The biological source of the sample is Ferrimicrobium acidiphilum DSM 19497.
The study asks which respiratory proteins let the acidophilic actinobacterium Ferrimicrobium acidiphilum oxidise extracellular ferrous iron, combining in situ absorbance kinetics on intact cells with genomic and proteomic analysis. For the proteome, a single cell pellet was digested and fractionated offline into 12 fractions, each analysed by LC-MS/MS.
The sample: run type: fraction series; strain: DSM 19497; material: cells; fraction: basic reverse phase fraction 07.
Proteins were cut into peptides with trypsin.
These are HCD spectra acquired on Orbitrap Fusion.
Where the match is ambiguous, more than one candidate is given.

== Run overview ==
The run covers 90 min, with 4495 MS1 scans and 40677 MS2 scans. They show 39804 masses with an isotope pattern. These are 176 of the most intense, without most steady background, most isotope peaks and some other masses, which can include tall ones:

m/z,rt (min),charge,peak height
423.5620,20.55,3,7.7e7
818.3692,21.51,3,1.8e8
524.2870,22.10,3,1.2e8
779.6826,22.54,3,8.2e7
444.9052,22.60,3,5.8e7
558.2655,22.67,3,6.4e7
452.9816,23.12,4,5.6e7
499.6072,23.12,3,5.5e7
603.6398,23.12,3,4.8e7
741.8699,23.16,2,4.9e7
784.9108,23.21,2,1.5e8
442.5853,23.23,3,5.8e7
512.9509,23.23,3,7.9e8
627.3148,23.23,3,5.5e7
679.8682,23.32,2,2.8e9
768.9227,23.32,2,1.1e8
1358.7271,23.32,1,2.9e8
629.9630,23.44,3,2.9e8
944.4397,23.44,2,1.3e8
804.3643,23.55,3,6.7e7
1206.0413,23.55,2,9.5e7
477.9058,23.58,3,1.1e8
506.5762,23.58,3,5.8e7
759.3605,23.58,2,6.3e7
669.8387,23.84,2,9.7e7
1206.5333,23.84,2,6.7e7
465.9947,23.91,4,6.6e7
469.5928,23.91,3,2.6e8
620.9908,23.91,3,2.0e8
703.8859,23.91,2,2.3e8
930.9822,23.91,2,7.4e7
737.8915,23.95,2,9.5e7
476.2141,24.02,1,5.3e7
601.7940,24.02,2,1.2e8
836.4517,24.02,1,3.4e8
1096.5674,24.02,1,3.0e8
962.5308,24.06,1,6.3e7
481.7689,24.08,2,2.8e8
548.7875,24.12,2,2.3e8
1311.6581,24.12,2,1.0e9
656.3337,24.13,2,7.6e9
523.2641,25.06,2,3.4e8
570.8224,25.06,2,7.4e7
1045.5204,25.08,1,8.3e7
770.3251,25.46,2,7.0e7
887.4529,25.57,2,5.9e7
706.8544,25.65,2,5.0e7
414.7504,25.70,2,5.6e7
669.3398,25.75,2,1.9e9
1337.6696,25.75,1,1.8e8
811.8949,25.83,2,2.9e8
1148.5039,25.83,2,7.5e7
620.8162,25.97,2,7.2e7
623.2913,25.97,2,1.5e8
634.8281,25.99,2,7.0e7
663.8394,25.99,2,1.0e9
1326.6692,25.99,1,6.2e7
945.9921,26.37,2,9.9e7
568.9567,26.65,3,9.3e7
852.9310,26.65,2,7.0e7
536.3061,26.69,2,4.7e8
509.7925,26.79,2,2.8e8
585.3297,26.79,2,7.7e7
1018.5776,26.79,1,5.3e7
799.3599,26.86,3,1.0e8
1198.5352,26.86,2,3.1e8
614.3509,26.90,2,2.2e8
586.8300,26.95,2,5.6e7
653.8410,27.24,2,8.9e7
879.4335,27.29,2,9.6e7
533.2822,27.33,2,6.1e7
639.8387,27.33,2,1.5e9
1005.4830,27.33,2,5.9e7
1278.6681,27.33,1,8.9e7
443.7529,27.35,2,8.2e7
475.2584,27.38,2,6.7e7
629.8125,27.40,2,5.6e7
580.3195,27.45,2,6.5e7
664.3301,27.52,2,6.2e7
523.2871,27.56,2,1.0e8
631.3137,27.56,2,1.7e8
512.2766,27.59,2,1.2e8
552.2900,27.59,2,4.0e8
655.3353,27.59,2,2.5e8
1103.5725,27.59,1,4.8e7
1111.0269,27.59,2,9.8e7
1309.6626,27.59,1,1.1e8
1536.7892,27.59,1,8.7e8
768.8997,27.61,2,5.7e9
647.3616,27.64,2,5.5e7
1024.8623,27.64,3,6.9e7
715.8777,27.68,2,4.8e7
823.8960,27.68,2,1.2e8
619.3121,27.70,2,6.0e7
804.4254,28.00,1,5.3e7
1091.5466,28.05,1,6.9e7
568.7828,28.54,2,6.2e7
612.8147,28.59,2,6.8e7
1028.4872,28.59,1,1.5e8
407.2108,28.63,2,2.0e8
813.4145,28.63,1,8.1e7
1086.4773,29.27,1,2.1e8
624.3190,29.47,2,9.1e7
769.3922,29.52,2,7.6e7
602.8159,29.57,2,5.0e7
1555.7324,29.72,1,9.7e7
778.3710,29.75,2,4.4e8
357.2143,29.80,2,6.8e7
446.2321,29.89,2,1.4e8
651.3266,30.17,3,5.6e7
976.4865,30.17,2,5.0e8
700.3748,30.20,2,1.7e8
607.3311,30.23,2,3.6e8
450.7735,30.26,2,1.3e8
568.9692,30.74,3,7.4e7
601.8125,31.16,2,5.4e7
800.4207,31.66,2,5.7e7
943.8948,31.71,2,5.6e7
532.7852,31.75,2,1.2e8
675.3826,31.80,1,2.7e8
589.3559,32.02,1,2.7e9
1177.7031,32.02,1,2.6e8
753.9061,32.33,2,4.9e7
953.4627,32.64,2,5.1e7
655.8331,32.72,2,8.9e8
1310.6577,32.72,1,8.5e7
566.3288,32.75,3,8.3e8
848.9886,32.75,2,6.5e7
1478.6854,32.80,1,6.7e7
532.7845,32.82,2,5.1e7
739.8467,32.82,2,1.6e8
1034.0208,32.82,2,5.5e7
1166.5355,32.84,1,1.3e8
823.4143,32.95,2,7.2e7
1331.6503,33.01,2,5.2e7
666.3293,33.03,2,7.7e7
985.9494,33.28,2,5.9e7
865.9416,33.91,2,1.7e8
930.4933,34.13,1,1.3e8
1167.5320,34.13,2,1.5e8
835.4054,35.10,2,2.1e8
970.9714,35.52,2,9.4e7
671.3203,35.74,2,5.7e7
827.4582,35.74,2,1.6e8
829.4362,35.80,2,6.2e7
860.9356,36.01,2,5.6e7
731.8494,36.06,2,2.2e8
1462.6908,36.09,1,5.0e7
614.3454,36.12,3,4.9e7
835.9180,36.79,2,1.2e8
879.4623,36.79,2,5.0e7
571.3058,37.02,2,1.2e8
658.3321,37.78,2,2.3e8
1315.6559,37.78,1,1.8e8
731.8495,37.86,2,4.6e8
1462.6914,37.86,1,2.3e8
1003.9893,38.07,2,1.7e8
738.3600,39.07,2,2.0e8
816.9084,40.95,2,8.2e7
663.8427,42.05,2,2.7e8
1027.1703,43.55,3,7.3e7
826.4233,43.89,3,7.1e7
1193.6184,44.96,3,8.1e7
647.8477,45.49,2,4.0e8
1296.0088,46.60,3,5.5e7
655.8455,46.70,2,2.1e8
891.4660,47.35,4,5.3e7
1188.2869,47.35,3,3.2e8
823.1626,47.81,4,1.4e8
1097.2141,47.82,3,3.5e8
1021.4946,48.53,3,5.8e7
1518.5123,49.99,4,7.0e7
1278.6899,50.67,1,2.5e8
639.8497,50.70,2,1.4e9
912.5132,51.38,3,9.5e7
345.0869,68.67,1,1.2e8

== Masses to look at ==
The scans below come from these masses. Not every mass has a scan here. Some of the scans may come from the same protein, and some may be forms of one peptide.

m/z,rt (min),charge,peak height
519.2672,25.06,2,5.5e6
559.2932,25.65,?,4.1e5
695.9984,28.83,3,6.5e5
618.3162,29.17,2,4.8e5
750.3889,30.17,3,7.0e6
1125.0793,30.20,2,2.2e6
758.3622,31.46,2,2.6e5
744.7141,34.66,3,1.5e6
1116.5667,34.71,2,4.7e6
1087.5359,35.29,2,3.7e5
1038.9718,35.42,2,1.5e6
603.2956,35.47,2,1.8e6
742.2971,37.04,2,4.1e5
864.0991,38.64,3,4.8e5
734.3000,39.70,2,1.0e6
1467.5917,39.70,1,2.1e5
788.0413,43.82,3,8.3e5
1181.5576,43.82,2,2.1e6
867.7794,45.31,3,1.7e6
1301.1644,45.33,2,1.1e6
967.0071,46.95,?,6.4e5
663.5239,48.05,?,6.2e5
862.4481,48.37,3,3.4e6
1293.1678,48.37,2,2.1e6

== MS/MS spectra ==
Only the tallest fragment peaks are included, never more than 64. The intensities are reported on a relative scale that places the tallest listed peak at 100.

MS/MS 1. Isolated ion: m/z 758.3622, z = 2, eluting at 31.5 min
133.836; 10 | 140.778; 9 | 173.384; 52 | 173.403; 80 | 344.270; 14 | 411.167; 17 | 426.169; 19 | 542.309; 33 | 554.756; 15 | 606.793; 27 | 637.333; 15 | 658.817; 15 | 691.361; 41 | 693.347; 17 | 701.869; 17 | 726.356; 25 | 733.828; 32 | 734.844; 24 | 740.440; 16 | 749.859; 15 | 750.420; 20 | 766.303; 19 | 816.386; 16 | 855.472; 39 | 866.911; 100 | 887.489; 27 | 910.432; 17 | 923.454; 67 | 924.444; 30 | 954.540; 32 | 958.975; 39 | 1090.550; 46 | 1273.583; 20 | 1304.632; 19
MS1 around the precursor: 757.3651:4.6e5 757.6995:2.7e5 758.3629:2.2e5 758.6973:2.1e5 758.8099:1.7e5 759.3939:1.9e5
Marked peaks: 426.169 -> y3 | 766.303 -> y7 | 1273.583 -> y12 | 637.333 -> b6 | 750.420 -> b7 | 1090.550 -> b11 | 658.817 -> b13-H2O^2 | 726.356 -> parent-CH4SO^2 | 749.859 -> parent-NH3^2
Candidate: EILSGHLPEGGPM(+15.99)Y
Reliability: 55%
From: GTPase Era (era, A0A0D8FRS9), if the peptide is right

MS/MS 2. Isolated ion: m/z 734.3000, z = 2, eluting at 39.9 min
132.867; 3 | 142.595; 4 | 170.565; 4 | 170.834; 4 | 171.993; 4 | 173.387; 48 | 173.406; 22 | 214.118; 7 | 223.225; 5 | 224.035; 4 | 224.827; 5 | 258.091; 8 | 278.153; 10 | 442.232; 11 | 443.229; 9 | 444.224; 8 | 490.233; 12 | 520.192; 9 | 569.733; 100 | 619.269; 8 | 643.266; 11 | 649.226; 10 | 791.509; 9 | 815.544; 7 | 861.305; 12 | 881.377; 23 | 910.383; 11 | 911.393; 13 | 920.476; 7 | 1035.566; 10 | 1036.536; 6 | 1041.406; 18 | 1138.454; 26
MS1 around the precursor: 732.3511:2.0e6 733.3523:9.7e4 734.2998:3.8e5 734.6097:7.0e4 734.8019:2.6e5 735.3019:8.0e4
Marked peaks: 278.153 -> y2 | 490.233 -> y4 | 619.269 -> y5 | 881.377 -> y7 | 1041.406 -> y8 | 1138.454 -> y9 | 569.733 -> y9^2 | 643.266 -> y10^2 | 258.091 -> int. PC(+57.02) | 649.226 -> int. PC(+57.02)FDE
Candidate: (-17.03)-QAFPC(+57.02)FDEPDMK
Reliability: 99%
From: Aminopeptidase (pepN, A0A0D8FXE1)

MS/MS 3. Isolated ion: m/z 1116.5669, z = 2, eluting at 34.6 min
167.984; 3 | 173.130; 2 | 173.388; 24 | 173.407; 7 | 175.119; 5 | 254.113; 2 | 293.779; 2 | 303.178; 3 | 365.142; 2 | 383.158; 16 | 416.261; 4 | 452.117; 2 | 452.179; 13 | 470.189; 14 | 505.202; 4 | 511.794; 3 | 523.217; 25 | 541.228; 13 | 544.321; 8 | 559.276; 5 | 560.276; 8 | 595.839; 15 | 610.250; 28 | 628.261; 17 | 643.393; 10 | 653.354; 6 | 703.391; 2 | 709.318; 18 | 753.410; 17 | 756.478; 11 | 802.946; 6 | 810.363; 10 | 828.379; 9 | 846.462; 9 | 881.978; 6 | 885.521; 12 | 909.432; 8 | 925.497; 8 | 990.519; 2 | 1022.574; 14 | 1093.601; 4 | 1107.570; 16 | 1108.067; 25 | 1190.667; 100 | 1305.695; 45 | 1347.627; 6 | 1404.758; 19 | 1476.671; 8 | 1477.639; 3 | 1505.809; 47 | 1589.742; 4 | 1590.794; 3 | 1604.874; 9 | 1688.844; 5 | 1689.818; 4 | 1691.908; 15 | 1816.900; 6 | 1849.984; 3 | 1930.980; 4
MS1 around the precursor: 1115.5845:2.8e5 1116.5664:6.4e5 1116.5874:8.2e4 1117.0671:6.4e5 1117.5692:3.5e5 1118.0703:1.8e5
Marked peaks: 175.119 -> y1 | 303.178 -> y2 | 416.261 -> y3 | 544.321 -> y4 | 643.393 -> y5 | 756.478 -> y6 | 885.521 -> y7 | 1022.574 -> y8 | 1093.601 -> y9 | 1190.667 -> y10 | 595.839 -> y10^2 | 1305.695 -> y11 | 653.354 -> y11^2 | 1404.758 -> y12 | 1505.809 -> y13 | 753.410 -> y13^2 | 1604.874 -> y14 | 802.946 -> y14^2 | 1691.908 -> y15 | 846.462 -> y15^2 | 881.978 -> y16^2 | 1849.984 -> y17 | 925.497 -> y17^2 | 254.113 -> b3 | 383.158 -> b4 | 470.189 -> b5 | 541.228 -> b6 | 628.261 -> b7 | 828.379 -> b9 | 1347.627 -> b14 | 1476.671 -> b15 | 1589.742 -> b16 | 1688.844 -> b17 | 1816.900 -> b18 | 365.142 -> b4-H2O | 452.179 -> b5-H2O | 523.217 -> b6-H2O | 610.250 -> b7-H2O | 709.318 -> b8-H2O | 810.363 -> b9-H2O | 909.432 -> b10-H2O | 1107.570 -> parent-H2O^2 | 1108.067 -> parent-NH3^2
Candidate: VN(-17.03)GESASVTVDPAHEIVQIQR
Reliability: 70%
From: Aminopeptidase (pepN, A0A0D8FXE1), if the peptide is right

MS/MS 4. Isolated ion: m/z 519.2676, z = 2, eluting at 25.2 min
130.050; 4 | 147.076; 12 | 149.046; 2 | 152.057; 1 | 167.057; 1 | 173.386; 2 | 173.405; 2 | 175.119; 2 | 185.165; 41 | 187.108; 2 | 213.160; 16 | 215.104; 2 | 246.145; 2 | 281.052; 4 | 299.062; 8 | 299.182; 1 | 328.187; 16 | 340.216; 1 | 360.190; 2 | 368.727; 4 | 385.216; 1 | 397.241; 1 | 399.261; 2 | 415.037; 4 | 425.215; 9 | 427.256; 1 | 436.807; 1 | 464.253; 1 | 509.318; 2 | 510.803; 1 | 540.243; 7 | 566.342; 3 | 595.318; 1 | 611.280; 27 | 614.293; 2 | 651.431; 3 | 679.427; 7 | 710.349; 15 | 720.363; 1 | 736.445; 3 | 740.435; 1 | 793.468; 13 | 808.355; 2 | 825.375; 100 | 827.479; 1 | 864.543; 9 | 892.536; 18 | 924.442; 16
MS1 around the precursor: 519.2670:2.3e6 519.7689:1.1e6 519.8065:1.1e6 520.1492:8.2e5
Marked peaks: 175.119 -> y1 | 425.215 -> y3 | 540.243 -> y4 | 611.280 -> y5 | 710.349 -> y6 | 825.375 -> y7 | 924.442 -> y8 | 213.160 -> b2 | 328.187 -> b3 | 427.256 -> b4 | 808.355 -> y7-NH3 | 185.165 -> a2 | 399.261 -> a4 | 187.108 -> int. VD-CO | 215.104 -> int. VD
Candidate: IVDVADYSR
Reliability: 99%
From: Glutamine synthetase (glnA1, A0A0D8FVU3)

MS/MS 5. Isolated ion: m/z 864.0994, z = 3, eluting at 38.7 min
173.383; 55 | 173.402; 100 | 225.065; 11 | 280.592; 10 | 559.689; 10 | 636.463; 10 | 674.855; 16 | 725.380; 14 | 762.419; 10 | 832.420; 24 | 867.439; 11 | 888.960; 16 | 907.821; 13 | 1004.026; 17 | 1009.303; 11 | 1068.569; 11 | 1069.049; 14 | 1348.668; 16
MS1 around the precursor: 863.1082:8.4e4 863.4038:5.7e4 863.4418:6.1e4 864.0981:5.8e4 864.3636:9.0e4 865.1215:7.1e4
Marked peaks: 867.439 -> y8 | 674.855 -> y13^2 | 725.380 -> y14^2 | 832.420 -> y16^2 | 888.960 -> y17^2 | 1004.026 -> y19^2
Candidate: EPEVEMVLVDTPGLDVGHDQLAAR
Reliability: 90%
From: GTPase Era (era, A0A0D8FRS9)

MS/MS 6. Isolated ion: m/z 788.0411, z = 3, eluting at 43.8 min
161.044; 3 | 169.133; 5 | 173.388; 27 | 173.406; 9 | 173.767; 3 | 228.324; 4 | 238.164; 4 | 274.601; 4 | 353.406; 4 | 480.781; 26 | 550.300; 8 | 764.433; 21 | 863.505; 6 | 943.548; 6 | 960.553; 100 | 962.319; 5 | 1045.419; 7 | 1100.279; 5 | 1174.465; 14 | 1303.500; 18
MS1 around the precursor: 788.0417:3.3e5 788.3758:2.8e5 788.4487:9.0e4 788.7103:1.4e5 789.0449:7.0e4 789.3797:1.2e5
Marked peaks: 550.300 -> y4 | 764.433 -> y6 | 863.505 -> y7 | 960.553 -> y8 | 480.781 -> y8^2 | 1045.419 -> b9 | 1174.465 -> b10 | 1303.500 -> b11
Candidate: VIDWDGDDEEEVPVTIFVER
Reliability: 90%
From: GTPase Era (era, A0A0D8FRS9)

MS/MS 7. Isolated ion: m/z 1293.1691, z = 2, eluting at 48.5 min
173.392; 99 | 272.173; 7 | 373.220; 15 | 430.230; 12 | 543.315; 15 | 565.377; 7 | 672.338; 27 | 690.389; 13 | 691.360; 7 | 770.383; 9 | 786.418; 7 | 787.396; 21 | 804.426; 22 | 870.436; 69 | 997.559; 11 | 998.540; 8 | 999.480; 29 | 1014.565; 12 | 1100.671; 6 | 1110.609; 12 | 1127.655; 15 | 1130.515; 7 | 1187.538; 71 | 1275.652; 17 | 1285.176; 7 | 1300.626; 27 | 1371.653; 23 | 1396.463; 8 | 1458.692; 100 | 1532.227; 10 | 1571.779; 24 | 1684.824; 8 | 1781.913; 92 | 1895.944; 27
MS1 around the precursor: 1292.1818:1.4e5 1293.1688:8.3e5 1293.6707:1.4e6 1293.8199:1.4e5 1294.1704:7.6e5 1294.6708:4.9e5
Marked peaks: 272.173 -> y2 | 373.220 -> y3 | 672.338 -> y6 | 870.436 -> y8 | 999.480 -> y9 | 1130.515 -> y10 | 1187.538 -> y11 | 1300.626 -> y12 | 1371.653 -> y13 | 1458.692 -> y14 | 1571.779 -> y15 | 1781.913 -> y17 | 1895.944 -> y18 | 430.230 -> b4 | 543.315 -> b5 | 690.389 -> b6 | 804.426 -> b7 | 1014.565 -> b9 | 1127.655 -> b10 | 786.418 -> b7-H2O | 787.396 -> b7-NH3 | 1110.609 -> b10-NH3
Candidate: LTTNIFNPLISALGMEPTPSDTPR
Reliability: 99%
From: Aminopeptidase (pepN, A0A0D8FXE1)

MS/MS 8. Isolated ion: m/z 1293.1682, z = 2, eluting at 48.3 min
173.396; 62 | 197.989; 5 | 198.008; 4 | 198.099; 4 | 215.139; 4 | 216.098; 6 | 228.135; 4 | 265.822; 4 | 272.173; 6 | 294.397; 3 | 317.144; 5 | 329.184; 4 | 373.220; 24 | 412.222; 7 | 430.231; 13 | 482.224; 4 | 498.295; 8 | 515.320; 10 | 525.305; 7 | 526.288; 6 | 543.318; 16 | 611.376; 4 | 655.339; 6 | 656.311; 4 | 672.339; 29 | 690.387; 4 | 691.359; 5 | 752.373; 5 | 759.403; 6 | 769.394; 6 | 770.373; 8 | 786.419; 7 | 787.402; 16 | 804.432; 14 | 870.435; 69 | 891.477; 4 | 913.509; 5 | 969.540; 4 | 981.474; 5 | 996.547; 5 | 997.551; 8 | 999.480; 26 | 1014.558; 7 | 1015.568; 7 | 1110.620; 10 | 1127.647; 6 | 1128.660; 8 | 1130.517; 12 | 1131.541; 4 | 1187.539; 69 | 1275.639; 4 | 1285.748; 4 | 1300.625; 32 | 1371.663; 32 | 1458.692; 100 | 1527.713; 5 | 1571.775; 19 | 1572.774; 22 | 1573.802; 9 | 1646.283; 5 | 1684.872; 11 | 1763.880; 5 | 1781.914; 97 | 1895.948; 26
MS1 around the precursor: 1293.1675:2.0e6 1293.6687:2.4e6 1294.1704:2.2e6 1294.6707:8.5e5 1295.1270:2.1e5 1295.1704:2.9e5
Same precursor as scan 7 and at about the same time. The peaks in common include that scan's y10, y11, y12, y13, y14, y15, y17 and y18.
Marked peaks: 272.173 -> y2 | 373.220 -> y3 | 672.339 -> y6 | 870.435 -> y8 | 999.480 -> y9 | 1130.517 -> y10 | 1187.539 -> y11 | 1300.625 -> y12 | 1371.663 -> y13 | 1458.692 -> y14 | 1571.775 -> y15 | 1684.872 -> y16 | 1781.914 -> y17 | 1895.948 -> y18 | 215.139 -> b2 | 430.231 -> b4 | 543.318 -> b5 | 690.387 -> b6 | 804.432 -> b7 | 1014.558 -> b9 | 1127.647 -> b10 | 981.474 -> y9-H2O | 412.222 -> b4-H2O | 525.305 -> b5-H2O | 526.288 -> b5-NH3 | 786.419 -> b7-H2O | 787.402 -> b7-NH3 | 996.547 -> b9-H2O | 1110.620 -> b10-NH3 | 515.320 -> a5 | 216.098 -> int. TN | 228.135 -> int. NI | 317.144 -> int. TTN | 329.184 -> int. TNI | 1015.568 -> b9 isotope | 1128.660 -> b10 isotope | 1572.774 -> y15 isotope
Candidate: LTTNIFNPLISALGMEPTPSDTPR
Reliability: 99%
From: Aminopeptidase (pepN, A0A0D8FXE1)

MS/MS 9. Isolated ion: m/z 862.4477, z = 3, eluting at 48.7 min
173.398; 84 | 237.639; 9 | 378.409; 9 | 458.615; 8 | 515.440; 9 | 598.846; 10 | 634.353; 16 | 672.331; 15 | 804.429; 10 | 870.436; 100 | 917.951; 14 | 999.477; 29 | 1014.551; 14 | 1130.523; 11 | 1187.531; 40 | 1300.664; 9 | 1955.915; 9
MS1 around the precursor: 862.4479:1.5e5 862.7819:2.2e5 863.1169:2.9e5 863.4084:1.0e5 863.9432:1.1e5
Same neutral mass as scan 8, at another charge and at about the same time. Shared peaks include scan 8's b7, b9, y6, y8, y9, y10 and y11.
Marked peaks: 672.331 -> y6 | 870.436 -> y8 | 999.477 -> y9 | 1130.523 -> y10 | 1187.531 -> y11 | 804.429 -> b7 | 1014.551 -> b9
Candidate: LTTNIFNPLISALGMEPTPSDTPR
Reliability: 90%
From: Aminopeptidase (pepN, A0A0D8FXE1)

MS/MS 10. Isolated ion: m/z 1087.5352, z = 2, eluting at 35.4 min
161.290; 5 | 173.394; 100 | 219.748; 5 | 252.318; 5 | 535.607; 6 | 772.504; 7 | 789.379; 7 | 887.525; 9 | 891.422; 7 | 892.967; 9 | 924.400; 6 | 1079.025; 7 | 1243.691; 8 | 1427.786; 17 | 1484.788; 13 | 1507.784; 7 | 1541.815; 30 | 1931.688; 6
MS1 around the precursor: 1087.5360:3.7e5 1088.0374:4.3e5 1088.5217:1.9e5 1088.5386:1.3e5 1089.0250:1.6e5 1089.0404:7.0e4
Marked peaks: 772.504 -> y8 | 887.525 -> y9 | 1243.691 -> y13 | 1427.786 -> y15 | 1484.788 -> y16 | 1541.815 -> y17 | 892.967 -> y20^2 | 1079.025 -> parent-NH3^2
Candidate: EEMSGVGGPSGDLAN(+0.98)AVLATVAK
Reliability: 85%
From: Aminopeptidase (pepN, A0A0D8FXE1)

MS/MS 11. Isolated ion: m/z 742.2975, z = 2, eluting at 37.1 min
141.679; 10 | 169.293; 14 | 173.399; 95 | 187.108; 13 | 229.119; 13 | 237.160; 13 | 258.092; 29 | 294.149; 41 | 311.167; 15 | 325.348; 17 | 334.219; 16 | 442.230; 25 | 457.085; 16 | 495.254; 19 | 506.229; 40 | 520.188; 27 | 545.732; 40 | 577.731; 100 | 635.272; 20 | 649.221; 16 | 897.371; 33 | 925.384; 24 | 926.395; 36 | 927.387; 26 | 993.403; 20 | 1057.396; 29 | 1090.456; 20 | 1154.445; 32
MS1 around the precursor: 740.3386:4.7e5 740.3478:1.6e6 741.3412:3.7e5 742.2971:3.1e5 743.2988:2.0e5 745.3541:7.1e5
Against scan 2, the neutral mass is about 16.00 Da heavier. Shifted by that mass: that scan's y2 to 294.149, y4 to 506.229, y5 to 635.272, y7 to 897.371, y8 to 1057.396.
Marked peaks: 294.149 -> y2 | 506.229 -> y4 | 635.272 -> y5 | 897.371 -> y7 | 1057.396 -> y8 | 1154.445 -> y9 | 577.731 -> y9^2 | 442.230 -> y4-CH4SO | 993.403 -> y8-CH4SO | 1090.456 -> y9-CH4SO | 545.732 -> y9-CH4SO^2 | 258.092 -> int. PC(+57.02) | 520.188 -> int. PC(+57.02)FD
Candidate: (-17.03)-QAFPC(+57.02)FDEPDM(+15.99)K
Reliability: 99%
From: Aminopeptidase (pepN, A0A0D8FXE1)

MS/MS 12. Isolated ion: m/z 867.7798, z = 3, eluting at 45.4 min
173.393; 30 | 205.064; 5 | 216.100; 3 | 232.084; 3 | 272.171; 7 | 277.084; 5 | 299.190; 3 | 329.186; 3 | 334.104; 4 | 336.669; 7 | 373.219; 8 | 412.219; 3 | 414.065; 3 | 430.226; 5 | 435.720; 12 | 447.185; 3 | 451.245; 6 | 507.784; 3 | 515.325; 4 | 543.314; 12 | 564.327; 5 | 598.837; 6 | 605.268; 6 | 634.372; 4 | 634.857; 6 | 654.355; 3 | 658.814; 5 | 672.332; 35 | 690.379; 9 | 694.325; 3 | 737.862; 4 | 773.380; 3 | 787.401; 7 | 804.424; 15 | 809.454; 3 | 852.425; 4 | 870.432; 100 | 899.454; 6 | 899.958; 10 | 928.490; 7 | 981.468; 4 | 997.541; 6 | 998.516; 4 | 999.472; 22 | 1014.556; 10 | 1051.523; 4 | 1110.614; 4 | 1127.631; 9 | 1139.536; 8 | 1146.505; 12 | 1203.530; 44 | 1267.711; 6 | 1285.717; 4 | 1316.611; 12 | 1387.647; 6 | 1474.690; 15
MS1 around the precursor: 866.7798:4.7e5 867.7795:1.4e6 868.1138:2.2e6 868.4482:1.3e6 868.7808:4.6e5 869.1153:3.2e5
Relative to scan 7, the neutral mass is about 15.99 Da heavier. Shared peaks include scan 7's b7, b9, b10, y2, y3, y6, y8 and y9. Shifted by that mass: that scan's y10 to 1146.505, y11 to 1203.530, y12 to 1316.611, y13 to 1387.647, y14 to 1474.690.
Marked peaks: 272.171 -> y2 | 373.219 -> y3 | 672.332 -> y6 | 336.669 -> y6^2 | 773.380 -> y7 | 870.432 -> y8 | 435.720 -> y8^2 | 999.472 -> y9 | 1146.505 -> y10 | 1203.530 -> y11 | 1316.611 -> y12 | 658.814 -> y12^2 | 1387.647 -> y13 | 694.325 -> y13^2 | 1474.690 -> y14 | 899.454 -> y17^2 | 430.226 -> b4 | 543.314 -> b5 | 690.379 -> b6 | 804.424 -> b7 | 1014.556 -> b9 | 1127.631 -> b10 | 1285.717 -> b12 | 852.425 -> y8-H2O | 981.468 -> y9-H2O | 1139.536 -> y11-CH4SO | 412.219 -> b4-H2O | 787.401 -> b7-NH3 | 997.541 -> b9-NH3 | 1110.614 -> b10-NH3 | 1267.711 -> b12-H2O | 205.064 -> int. GM(+15.99) | 277.084 -> int. M(+15.99)E | 334.104 -> int. GM(+15.99)E | 899.958 -> y17^2 isotope
Candidate: LTTNIFNPLISALGM(+15.99)EPTPSDTPR
Reliability: 99%
From: Aminopeptidase (pepN, A0A0D8FXE1)

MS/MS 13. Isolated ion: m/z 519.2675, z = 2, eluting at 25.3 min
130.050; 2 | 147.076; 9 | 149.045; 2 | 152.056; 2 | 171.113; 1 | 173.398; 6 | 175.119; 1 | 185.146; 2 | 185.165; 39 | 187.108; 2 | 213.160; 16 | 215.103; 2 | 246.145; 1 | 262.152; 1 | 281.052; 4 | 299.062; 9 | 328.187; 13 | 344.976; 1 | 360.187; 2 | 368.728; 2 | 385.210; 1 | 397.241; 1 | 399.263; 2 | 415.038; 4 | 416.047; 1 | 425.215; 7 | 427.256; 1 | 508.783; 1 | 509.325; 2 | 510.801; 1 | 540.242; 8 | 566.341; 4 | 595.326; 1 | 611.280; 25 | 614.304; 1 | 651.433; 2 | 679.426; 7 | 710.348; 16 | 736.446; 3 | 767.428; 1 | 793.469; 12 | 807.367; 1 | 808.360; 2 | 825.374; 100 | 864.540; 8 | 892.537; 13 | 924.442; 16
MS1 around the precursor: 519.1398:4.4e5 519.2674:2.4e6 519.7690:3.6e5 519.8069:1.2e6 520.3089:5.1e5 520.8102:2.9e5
Same precursor as scan 4 and at about the same time. Recurring here: that scan's b4, y1, y3, y4, y5, y6, y7 and y8.
Marked peaks: 175.119 -> y1 | 262.152 -> y2 | 425.215 -> y3 | 540.242 -> y4 | 611.280 -> y5 | 710.348 -> y6 | 825.374 -> y7 | 924.442 -> y8 | 213.160 -> b2 | 328.187 -> b3 | 427.256 -> b4 | 807.367 -> y7-H2O | 185.165 -> a2 | 399.263 -> a4 | 171.113 -> int. VA | 187.108 -> int. VD-CO | 215.103 -> int. VD | 385.210 -> int. VDVA
Candidate: IVDVADYSR
Reliability: 99%
From: Glutamine synthetase (glnA1, A0A0D8FVU3)

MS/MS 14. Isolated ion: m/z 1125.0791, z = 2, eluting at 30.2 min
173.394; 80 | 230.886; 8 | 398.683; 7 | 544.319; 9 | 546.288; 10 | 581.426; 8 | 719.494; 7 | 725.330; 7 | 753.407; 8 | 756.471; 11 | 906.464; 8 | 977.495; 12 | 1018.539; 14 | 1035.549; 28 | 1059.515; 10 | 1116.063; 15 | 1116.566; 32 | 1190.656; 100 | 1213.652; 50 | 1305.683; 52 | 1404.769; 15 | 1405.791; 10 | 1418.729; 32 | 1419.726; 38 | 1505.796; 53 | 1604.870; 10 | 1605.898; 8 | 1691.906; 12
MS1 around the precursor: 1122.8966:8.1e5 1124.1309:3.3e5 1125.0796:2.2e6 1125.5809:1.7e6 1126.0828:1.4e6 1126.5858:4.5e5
Marked peaks: 544.319 -> y4 | 756.471 -> y6 | 1190.656 -> y10 | 1305.683 -> y11 | 1404.769 -> y12 | 1505.796 -> y13 | 753.407 -> y13^2 | 1604.870 -> y14 | 1691.906 -> y15 | 1018.539 -> y19^2 | 1059.515 -> b11 | 1116.063 -> parent-H2O^2 | 1116.566 -> parent-NH3^2
Candidate: VNGESASVTVDPAHEIVQIQR
Reliability: 90%
From: Aminopeptidase (pepN, A0A0D8FXE1)

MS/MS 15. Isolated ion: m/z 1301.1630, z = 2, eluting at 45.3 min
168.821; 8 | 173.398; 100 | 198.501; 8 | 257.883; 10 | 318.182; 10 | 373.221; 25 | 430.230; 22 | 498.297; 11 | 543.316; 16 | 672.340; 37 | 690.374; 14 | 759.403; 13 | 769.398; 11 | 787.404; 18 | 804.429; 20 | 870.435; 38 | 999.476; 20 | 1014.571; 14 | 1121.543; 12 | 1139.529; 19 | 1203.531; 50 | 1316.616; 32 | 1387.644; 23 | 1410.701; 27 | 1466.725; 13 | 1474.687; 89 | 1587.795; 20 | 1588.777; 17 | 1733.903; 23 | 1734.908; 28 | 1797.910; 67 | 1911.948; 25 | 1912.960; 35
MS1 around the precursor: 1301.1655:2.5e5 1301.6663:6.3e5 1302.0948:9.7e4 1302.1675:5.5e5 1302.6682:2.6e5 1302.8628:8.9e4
Same neutral mass as scan 12, in a different charge state and at about the same time. Recurring here: that scan's y3, y6, y8, y9, y11, y12, y13 and y14.
Marked peaks: 373.221 -> y3 | 672.340 -> y6 | 870.435 -> y8 | 999.476 -> y9 | 1203.531 -> y11 | 1316.616 -> y12 | 1387.644 -> y13 | 1474.687 -> y14 | 1587.795 -> y15 | 1797.910 -> y17 | 1911.948 -> y18 | 430.230 -> b4 | 543.316 -> b5 | 690.374 -> b6 | 804.429 -> b7 | 1014.571 -> b9 | 1139.529 -> y11-CH4SO | 1733.903 -> y17-CH4SO | 787.404 -> b7-NH3 | 1912.960 -> b18-NH3 | 1734.908 -> y17-CH4SO isotope
Candidate: LTTNIFNPLISALGM(+15.99)EPTPSDTPR
Reliability: 99%
From: Aminopeptidase (pepN, A0A0D8FXE1)

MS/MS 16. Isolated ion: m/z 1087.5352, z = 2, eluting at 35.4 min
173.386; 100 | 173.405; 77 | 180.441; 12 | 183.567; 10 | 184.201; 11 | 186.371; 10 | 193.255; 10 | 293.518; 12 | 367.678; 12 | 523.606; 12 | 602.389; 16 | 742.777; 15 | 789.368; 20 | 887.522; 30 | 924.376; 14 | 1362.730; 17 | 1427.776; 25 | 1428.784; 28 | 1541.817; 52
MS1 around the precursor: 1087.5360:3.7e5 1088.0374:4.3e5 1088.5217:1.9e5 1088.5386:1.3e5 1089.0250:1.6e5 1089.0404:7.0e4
The same precursor as scan 10 and at about the same time. The peaks in common include that scan's y9, y15 and y17.
Marked peaks: 602.389 -> y6 | 887.522 -> y9 | 1427.776 -> y15 | 1541.817 -> y17 | 1428.784 -> y15 isotope
Candidate: EEMSGVGGPSGDLAN(+0.98)AVLATVAK
Reliability: 55%
From: Aminopeptidase (pepN, A0A0D8FXE1), if the peptide is right

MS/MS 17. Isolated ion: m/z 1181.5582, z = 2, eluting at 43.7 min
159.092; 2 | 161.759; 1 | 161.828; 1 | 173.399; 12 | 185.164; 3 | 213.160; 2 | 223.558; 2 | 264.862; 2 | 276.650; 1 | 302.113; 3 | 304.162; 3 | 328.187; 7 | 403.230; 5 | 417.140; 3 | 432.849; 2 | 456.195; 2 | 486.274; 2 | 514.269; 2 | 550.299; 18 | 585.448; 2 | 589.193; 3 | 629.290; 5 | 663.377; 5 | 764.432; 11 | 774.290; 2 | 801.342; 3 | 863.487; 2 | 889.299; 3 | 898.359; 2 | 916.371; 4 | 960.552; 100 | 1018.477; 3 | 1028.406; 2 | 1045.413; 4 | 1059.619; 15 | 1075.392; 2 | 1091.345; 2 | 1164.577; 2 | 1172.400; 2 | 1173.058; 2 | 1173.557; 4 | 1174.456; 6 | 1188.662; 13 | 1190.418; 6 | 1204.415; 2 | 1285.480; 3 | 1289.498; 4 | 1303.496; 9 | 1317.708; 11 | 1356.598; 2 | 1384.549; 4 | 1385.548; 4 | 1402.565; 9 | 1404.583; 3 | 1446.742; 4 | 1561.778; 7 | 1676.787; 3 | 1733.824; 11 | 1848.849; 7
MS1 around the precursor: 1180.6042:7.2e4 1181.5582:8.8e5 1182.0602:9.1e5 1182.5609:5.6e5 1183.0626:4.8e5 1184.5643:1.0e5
Same neutral mass as scan 6, in a different charge state and at about the same time. Recurring here: scan 6's b9, b10, b11, y4, y6 and y8.
Marked peaks: 304.162 -> y2 | 403.230 -> y3 | 550.299 -> y4 | 663.377 -> y5 | 764.432 -> y6 | 960.552 -> y8 | 1059.619 -> y9 | 1188.662 -> y10 | 1317.708 -> y11 | 1446.742 -> y12 | 1561.778 -> y13 | 1733.824 -> y15 | 1848.849 -> y16 | 213.160 -> b2 | 328.187 -> b3 | 514.269 -> b4 | 629.290 -> b5 | 801.342 -> b7 | 916.371 -> b8 | 1045.413 -> b9 | 1174.456 -> b10 | 1303.496 -> b11 | 1402.565 -> b12 | 898.359 -> b8-H2O | 1285.480 -> b11-H2O | 1384.549 -> b12-H2O | 185.164 -> a2 | 486.274 -> a4 | 302.113 -> int. DW | 417.140 -> int. DWD | 159.092 -> immonium W | 1385.548 -> b12-H2O isotope
Candidate: VIDWDGDDEEEVPVTIFVER
Reliability: 99%
From: GTPase Era (era, A0A0D8FRS9)

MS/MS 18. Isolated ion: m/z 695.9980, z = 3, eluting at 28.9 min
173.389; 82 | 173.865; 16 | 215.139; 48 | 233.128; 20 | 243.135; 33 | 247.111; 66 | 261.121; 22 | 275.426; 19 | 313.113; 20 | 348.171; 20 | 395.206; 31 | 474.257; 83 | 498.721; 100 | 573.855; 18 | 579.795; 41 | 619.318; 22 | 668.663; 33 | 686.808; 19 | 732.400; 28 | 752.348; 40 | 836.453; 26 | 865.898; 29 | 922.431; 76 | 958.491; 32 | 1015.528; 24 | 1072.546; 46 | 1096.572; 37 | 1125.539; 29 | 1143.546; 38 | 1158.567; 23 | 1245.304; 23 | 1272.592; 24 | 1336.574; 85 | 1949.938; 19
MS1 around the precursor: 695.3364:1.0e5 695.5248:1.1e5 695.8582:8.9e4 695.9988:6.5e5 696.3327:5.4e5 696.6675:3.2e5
Marked peaks: 474.257 -> y4 | 752.348 -> y6 | 498.721 -> y8^2 | 1336.574 -> y12 | 865.898 -> y16^2 | 922.431 -> y17^2 | 243.135 -> b2 | 619.318 -> b6-H2O | 732.400 -> b7-H2O | 1015.528 -> b10-H2O | 1072.546 -> b11-H2O | 215.139 -> a2 | 395.206 -> int. LSGH
Candidate: EILSGHLPEGGPM(+15.99)YDPETK
Reliability: 90%
From: GTPase Era (era, A0A0D8FRS9)

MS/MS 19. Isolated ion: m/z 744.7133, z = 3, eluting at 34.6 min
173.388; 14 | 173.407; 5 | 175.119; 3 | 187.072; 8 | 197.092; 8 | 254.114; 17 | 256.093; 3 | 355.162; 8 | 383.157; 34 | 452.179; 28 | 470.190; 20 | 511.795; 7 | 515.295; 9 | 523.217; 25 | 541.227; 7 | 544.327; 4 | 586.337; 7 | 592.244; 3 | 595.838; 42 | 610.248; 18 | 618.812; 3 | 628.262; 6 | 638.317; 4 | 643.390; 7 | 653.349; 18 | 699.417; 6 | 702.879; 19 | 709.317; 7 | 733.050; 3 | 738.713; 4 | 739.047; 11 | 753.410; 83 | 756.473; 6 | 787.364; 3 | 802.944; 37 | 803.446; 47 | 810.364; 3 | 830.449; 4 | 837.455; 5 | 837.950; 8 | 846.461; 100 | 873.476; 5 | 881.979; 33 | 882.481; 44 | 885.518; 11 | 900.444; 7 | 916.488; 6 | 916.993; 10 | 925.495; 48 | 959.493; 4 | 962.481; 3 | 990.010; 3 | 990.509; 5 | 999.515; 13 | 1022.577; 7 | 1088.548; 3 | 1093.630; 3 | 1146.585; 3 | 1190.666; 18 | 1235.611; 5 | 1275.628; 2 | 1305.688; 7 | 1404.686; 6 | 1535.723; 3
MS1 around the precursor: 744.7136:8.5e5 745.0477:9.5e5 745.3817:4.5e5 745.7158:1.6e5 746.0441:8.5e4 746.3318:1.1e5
Against scan 14, this peptide measures about 17.03 Da lighter. Shared peaks include that scan's y4, y6, y10, y11 and y13^2.
Marked peaks: 175.119 -> y1 | 544.327 -> y4 | 643.390 -> y5 | 756.473 -> y6 | 885.518 -> y7 | 1022.577 -> y8 | 511.795 -> y8^2 | 1190.666 -> y10 | 595.838 -> y10^2 | 1305.688 -> y11 | 653.349 -> y11^2 | 702.879 -> y12^2 | 753.410 -> y13^2 | 802.944 -> y14^2 | 846.461 -> y15^2 | 881.979 -> y16^2 | 925.495 -> y17^2 | 990.010 -> y18^2 | 197.092 -> b2 | 254.114 -> b3 | 383.157 -> b4 | 470.190 -> b5 | 541.227 -> b6 | 628.262 -> b7 | 837.455 -> y15-H2O^2 | 837.950 -> y15-NH3^2 | 916.488 -> y17-H2O^2 | 452.179 -> b5-H2O | 523.217 -> b6-H2O | 610.248 -> b7-H2O | 709.317 -> b8-H2O | 810.364 -> b9-H2O | 355.162 -> a4 | 738.713 -> parent-H2O^3 | 739.047 -> parent-NH3^3 | 187.072 -> int. GE | 803.446 -> y14^2 isotope | 882.481 -> y16^2 isotope | 916.993 -> y17-H2O^2 isotope | 990.509 -> y18^2 isotope
Candidate: VN(-17.03)GESASVTVDPAHEIVQIQR
Reliability: 70%
From: Aminopeptidase (pepN, A0A0D8FXE1), if the peptide is right

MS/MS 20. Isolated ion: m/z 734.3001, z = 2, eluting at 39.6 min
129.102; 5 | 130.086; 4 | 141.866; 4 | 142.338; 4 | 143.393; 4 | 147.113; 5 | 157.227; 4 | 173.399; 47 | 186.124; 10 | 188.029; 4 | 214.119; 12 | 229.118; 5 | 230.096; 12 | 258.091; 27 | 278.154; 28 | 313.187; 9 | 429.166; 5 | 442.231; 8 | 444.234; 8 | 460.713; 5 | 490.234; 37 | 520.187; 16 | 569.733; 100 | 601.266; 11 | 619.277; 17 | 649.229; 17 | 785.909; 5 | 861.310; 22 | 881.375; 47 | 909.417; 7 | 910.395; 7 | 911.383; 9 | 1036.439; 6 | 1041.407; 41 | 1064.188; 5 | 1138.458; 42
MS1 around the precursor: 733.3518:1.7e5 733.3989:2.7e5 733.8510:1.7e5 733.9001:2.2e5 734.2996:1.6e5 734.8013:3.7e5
The same precursor as scan 2 and at about the same time. Recurring here: that scan's y2, y4, y5, y7, y8, y9 and y9^2.
Marked peaks: 147.113 -> y1 | 278.154 -> y2 | 490.234 -> y4 | 619.277 -> y5 | 881.375 -> y7 | 1041.407 -> y8 | 1138.458 -> y9 | 569.733 -> y9^2 | 129.102 -> y1-H2O | 130.086 -> y1-NH3 | 601.266 -> y5-H2O | 230.096 -> int. PC(+57.02)-CO | 258.091 -> int. PC(+57.02) | 520.187 -> int. PC(+57.02)FD | 649.229 -> int. PC(+57.02)FDE
Candidate: (-17.03)-QAFPC(+57.02)FDEPDMK
Reliability: 99%
From: Aminopeptidase (pepN, A0A0D8FXE1)

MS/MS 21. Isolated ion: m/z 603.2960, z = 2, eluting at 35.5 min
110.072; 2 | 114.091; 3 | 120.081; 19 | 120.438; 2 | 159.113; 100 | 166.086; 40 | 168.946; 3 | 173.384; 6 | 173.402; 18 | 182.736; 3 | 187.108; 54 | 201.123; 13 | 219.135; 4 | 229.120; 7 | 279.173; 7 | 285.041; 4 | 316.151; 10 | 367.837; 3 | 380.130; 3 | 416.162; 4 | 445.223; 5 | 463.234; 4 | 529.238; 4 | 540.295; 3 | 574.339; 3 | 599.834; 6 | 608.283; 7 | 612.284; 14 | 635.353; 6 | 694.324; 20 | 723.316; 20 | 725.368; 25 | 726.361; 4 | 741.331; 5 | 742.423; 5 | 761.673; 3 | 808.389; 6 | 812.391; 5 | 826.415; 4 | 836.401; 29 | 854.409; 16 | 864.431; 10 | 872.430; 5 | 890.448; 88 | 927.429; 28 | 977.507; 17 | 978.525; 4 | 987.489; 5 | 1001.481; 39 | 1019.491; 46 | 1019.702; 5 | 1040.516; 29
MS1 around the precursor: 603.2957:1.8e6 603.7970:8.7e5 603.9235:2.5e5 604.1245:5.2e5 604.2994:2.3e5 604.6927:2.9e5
Marked peaks: 166.086 -> y1 | 279.173 -> y2 | 694.324 -> y5 | 890.448 -> y7 | 1019.491 -> y8 | 187.108 -> b2 | 316.151 -> b3 | 812.391 -> b7 | 927.429 -> b8 | 1040.516 -> b9 | 872.430 -> y7-H2O | 1001.481 -> y8-H2O | 159.113 -> a2 | 201.123 -> int. VE-CO | 229.120 -> int. VE | 416.162 -> int. HYD | 463.234 -> int. EPVH | 612.284 -> int. PVHYD | 725.368 -> int. PVHYDL | 110.072 -> immonium H | 120.081 -> immonium F
Candidate: SVEPVHYDLF
Reliability: 99%
From: Aminopeptidase (pepN, A0A0D8FXE1)

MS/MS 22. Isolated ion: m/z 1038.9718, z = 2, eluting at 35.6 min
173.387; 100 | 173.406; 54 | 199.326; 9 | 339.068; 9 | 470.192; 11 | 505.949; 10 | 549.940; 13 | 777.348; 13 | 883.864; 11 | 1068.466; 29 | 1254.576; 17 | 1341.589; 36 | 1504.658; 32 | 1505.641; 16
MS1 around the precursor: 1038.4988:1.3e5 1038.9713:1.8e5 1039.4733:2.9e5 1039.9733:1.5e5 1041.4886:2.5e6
Marked peaks: 1068.466 -> y9 | 1254.576 -> y11 | 1341.589 -> y12 | 1504.658 -> y13
Candidate: SDLSGLYSSVYNDEQ(+0.98)GVSR
Reliability: 30%
Next best: SDLSGLYSSVYN(+0.98)DEQGVSR, 25%
Positional isomers that this scan does not fully resolve.
From: Aminopeptidase (pepN, A0A0D8FXE1), if the peptide is right

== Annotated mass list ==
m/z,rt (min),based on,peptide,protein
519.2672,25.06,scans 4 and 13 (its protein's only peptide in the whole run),IVDVADYSR,glnA1 (rests on one peptide)
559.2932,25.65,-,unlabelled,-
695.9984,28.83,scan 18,EILSGHLPEGGPM(+15.99)YDPETK,era
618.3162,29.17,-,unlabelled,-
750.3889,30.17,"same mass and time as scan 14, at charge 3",VNGESASVTVDPAHEIVQIQR,pepN
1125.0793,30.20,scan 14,VNGESASVTVDPAHEIVQIQR,pepN
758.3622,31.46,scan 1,EILSGHLPEGGPM(+15.99)Y (uncertain),"era, if the peptide is right"
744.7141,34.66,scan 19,VN(-17.03)GESASVTVDPAHEIVQIQR (uncertain),"pepN, if the peptide is right"
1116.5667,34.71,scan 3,VN(-17.03)GESASVTVDPAHEIVQIQR (uncertain),"pepN, if the peptide is right"
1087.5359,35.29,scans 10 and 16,EEMSGVGGPSGDLAN(+0.98)AVLATVAK,pepN
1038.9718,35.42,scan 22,SDLSGLYSSVYNDEQ(+0.98)GVSR (only a guess),"pepN, if the peptide is right"
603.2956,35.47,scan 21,SVEPVHYDLF,pepN
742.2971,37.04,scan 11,(-17.03)-QAFPC(+57.02)FDEPDM(+15.99)K,pepN
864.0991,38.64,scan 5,EPEVEMVLVDTPGLDVGHDQLAAR,era
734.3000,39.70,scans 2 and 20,(-17.03)-QAFPC(+57.02)FDEPDMK,pepN
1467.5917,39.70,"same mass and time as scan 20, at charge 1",(-17.03)-QAFPC(+57.02)FDEPDMK,pepN
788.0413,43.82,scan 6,VIDWDGDDEEEVPVTIFVER,era
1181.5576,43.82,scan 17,VIDWDGDDEEEVPVTIFVER,era
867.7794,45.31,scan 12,LTTNIFNPLISALGM(+15.99)EPTPSDTPR,pepN
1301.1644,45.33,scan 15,LTTNIFNPLISALGM(+15.99)EPTPSDTPR,pepN
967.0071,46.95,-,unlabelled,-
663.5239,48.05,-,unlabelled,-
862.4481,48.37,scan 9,LTTNIFNPLISALGMEPTPSDTPR,pepN
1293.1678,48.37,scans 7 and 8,LTTNIFNPLISALGMEPTPSDTPR,pepN

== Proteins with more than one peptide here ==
- Scans 2, 7, 8, 9, 10, 11, 12, 14, 15, 20 and 21: 5 peptides of Aminopeptidase (pepN, A0A0D8FXE1). These scans cover residues 12-21, 62-82, 136-147, 615-638 and 669-691 of its 847 residues. Scans 3, 16, 19 and 22 may belong here too.
- Scans 5, 6, 17 and 18: 3 peptides of GTPase Era (era, A0A0D8FRS9). These scans cover residues 48-71, 157-175 and 208-227 of its 281 residues. Scan 1 may belong here too.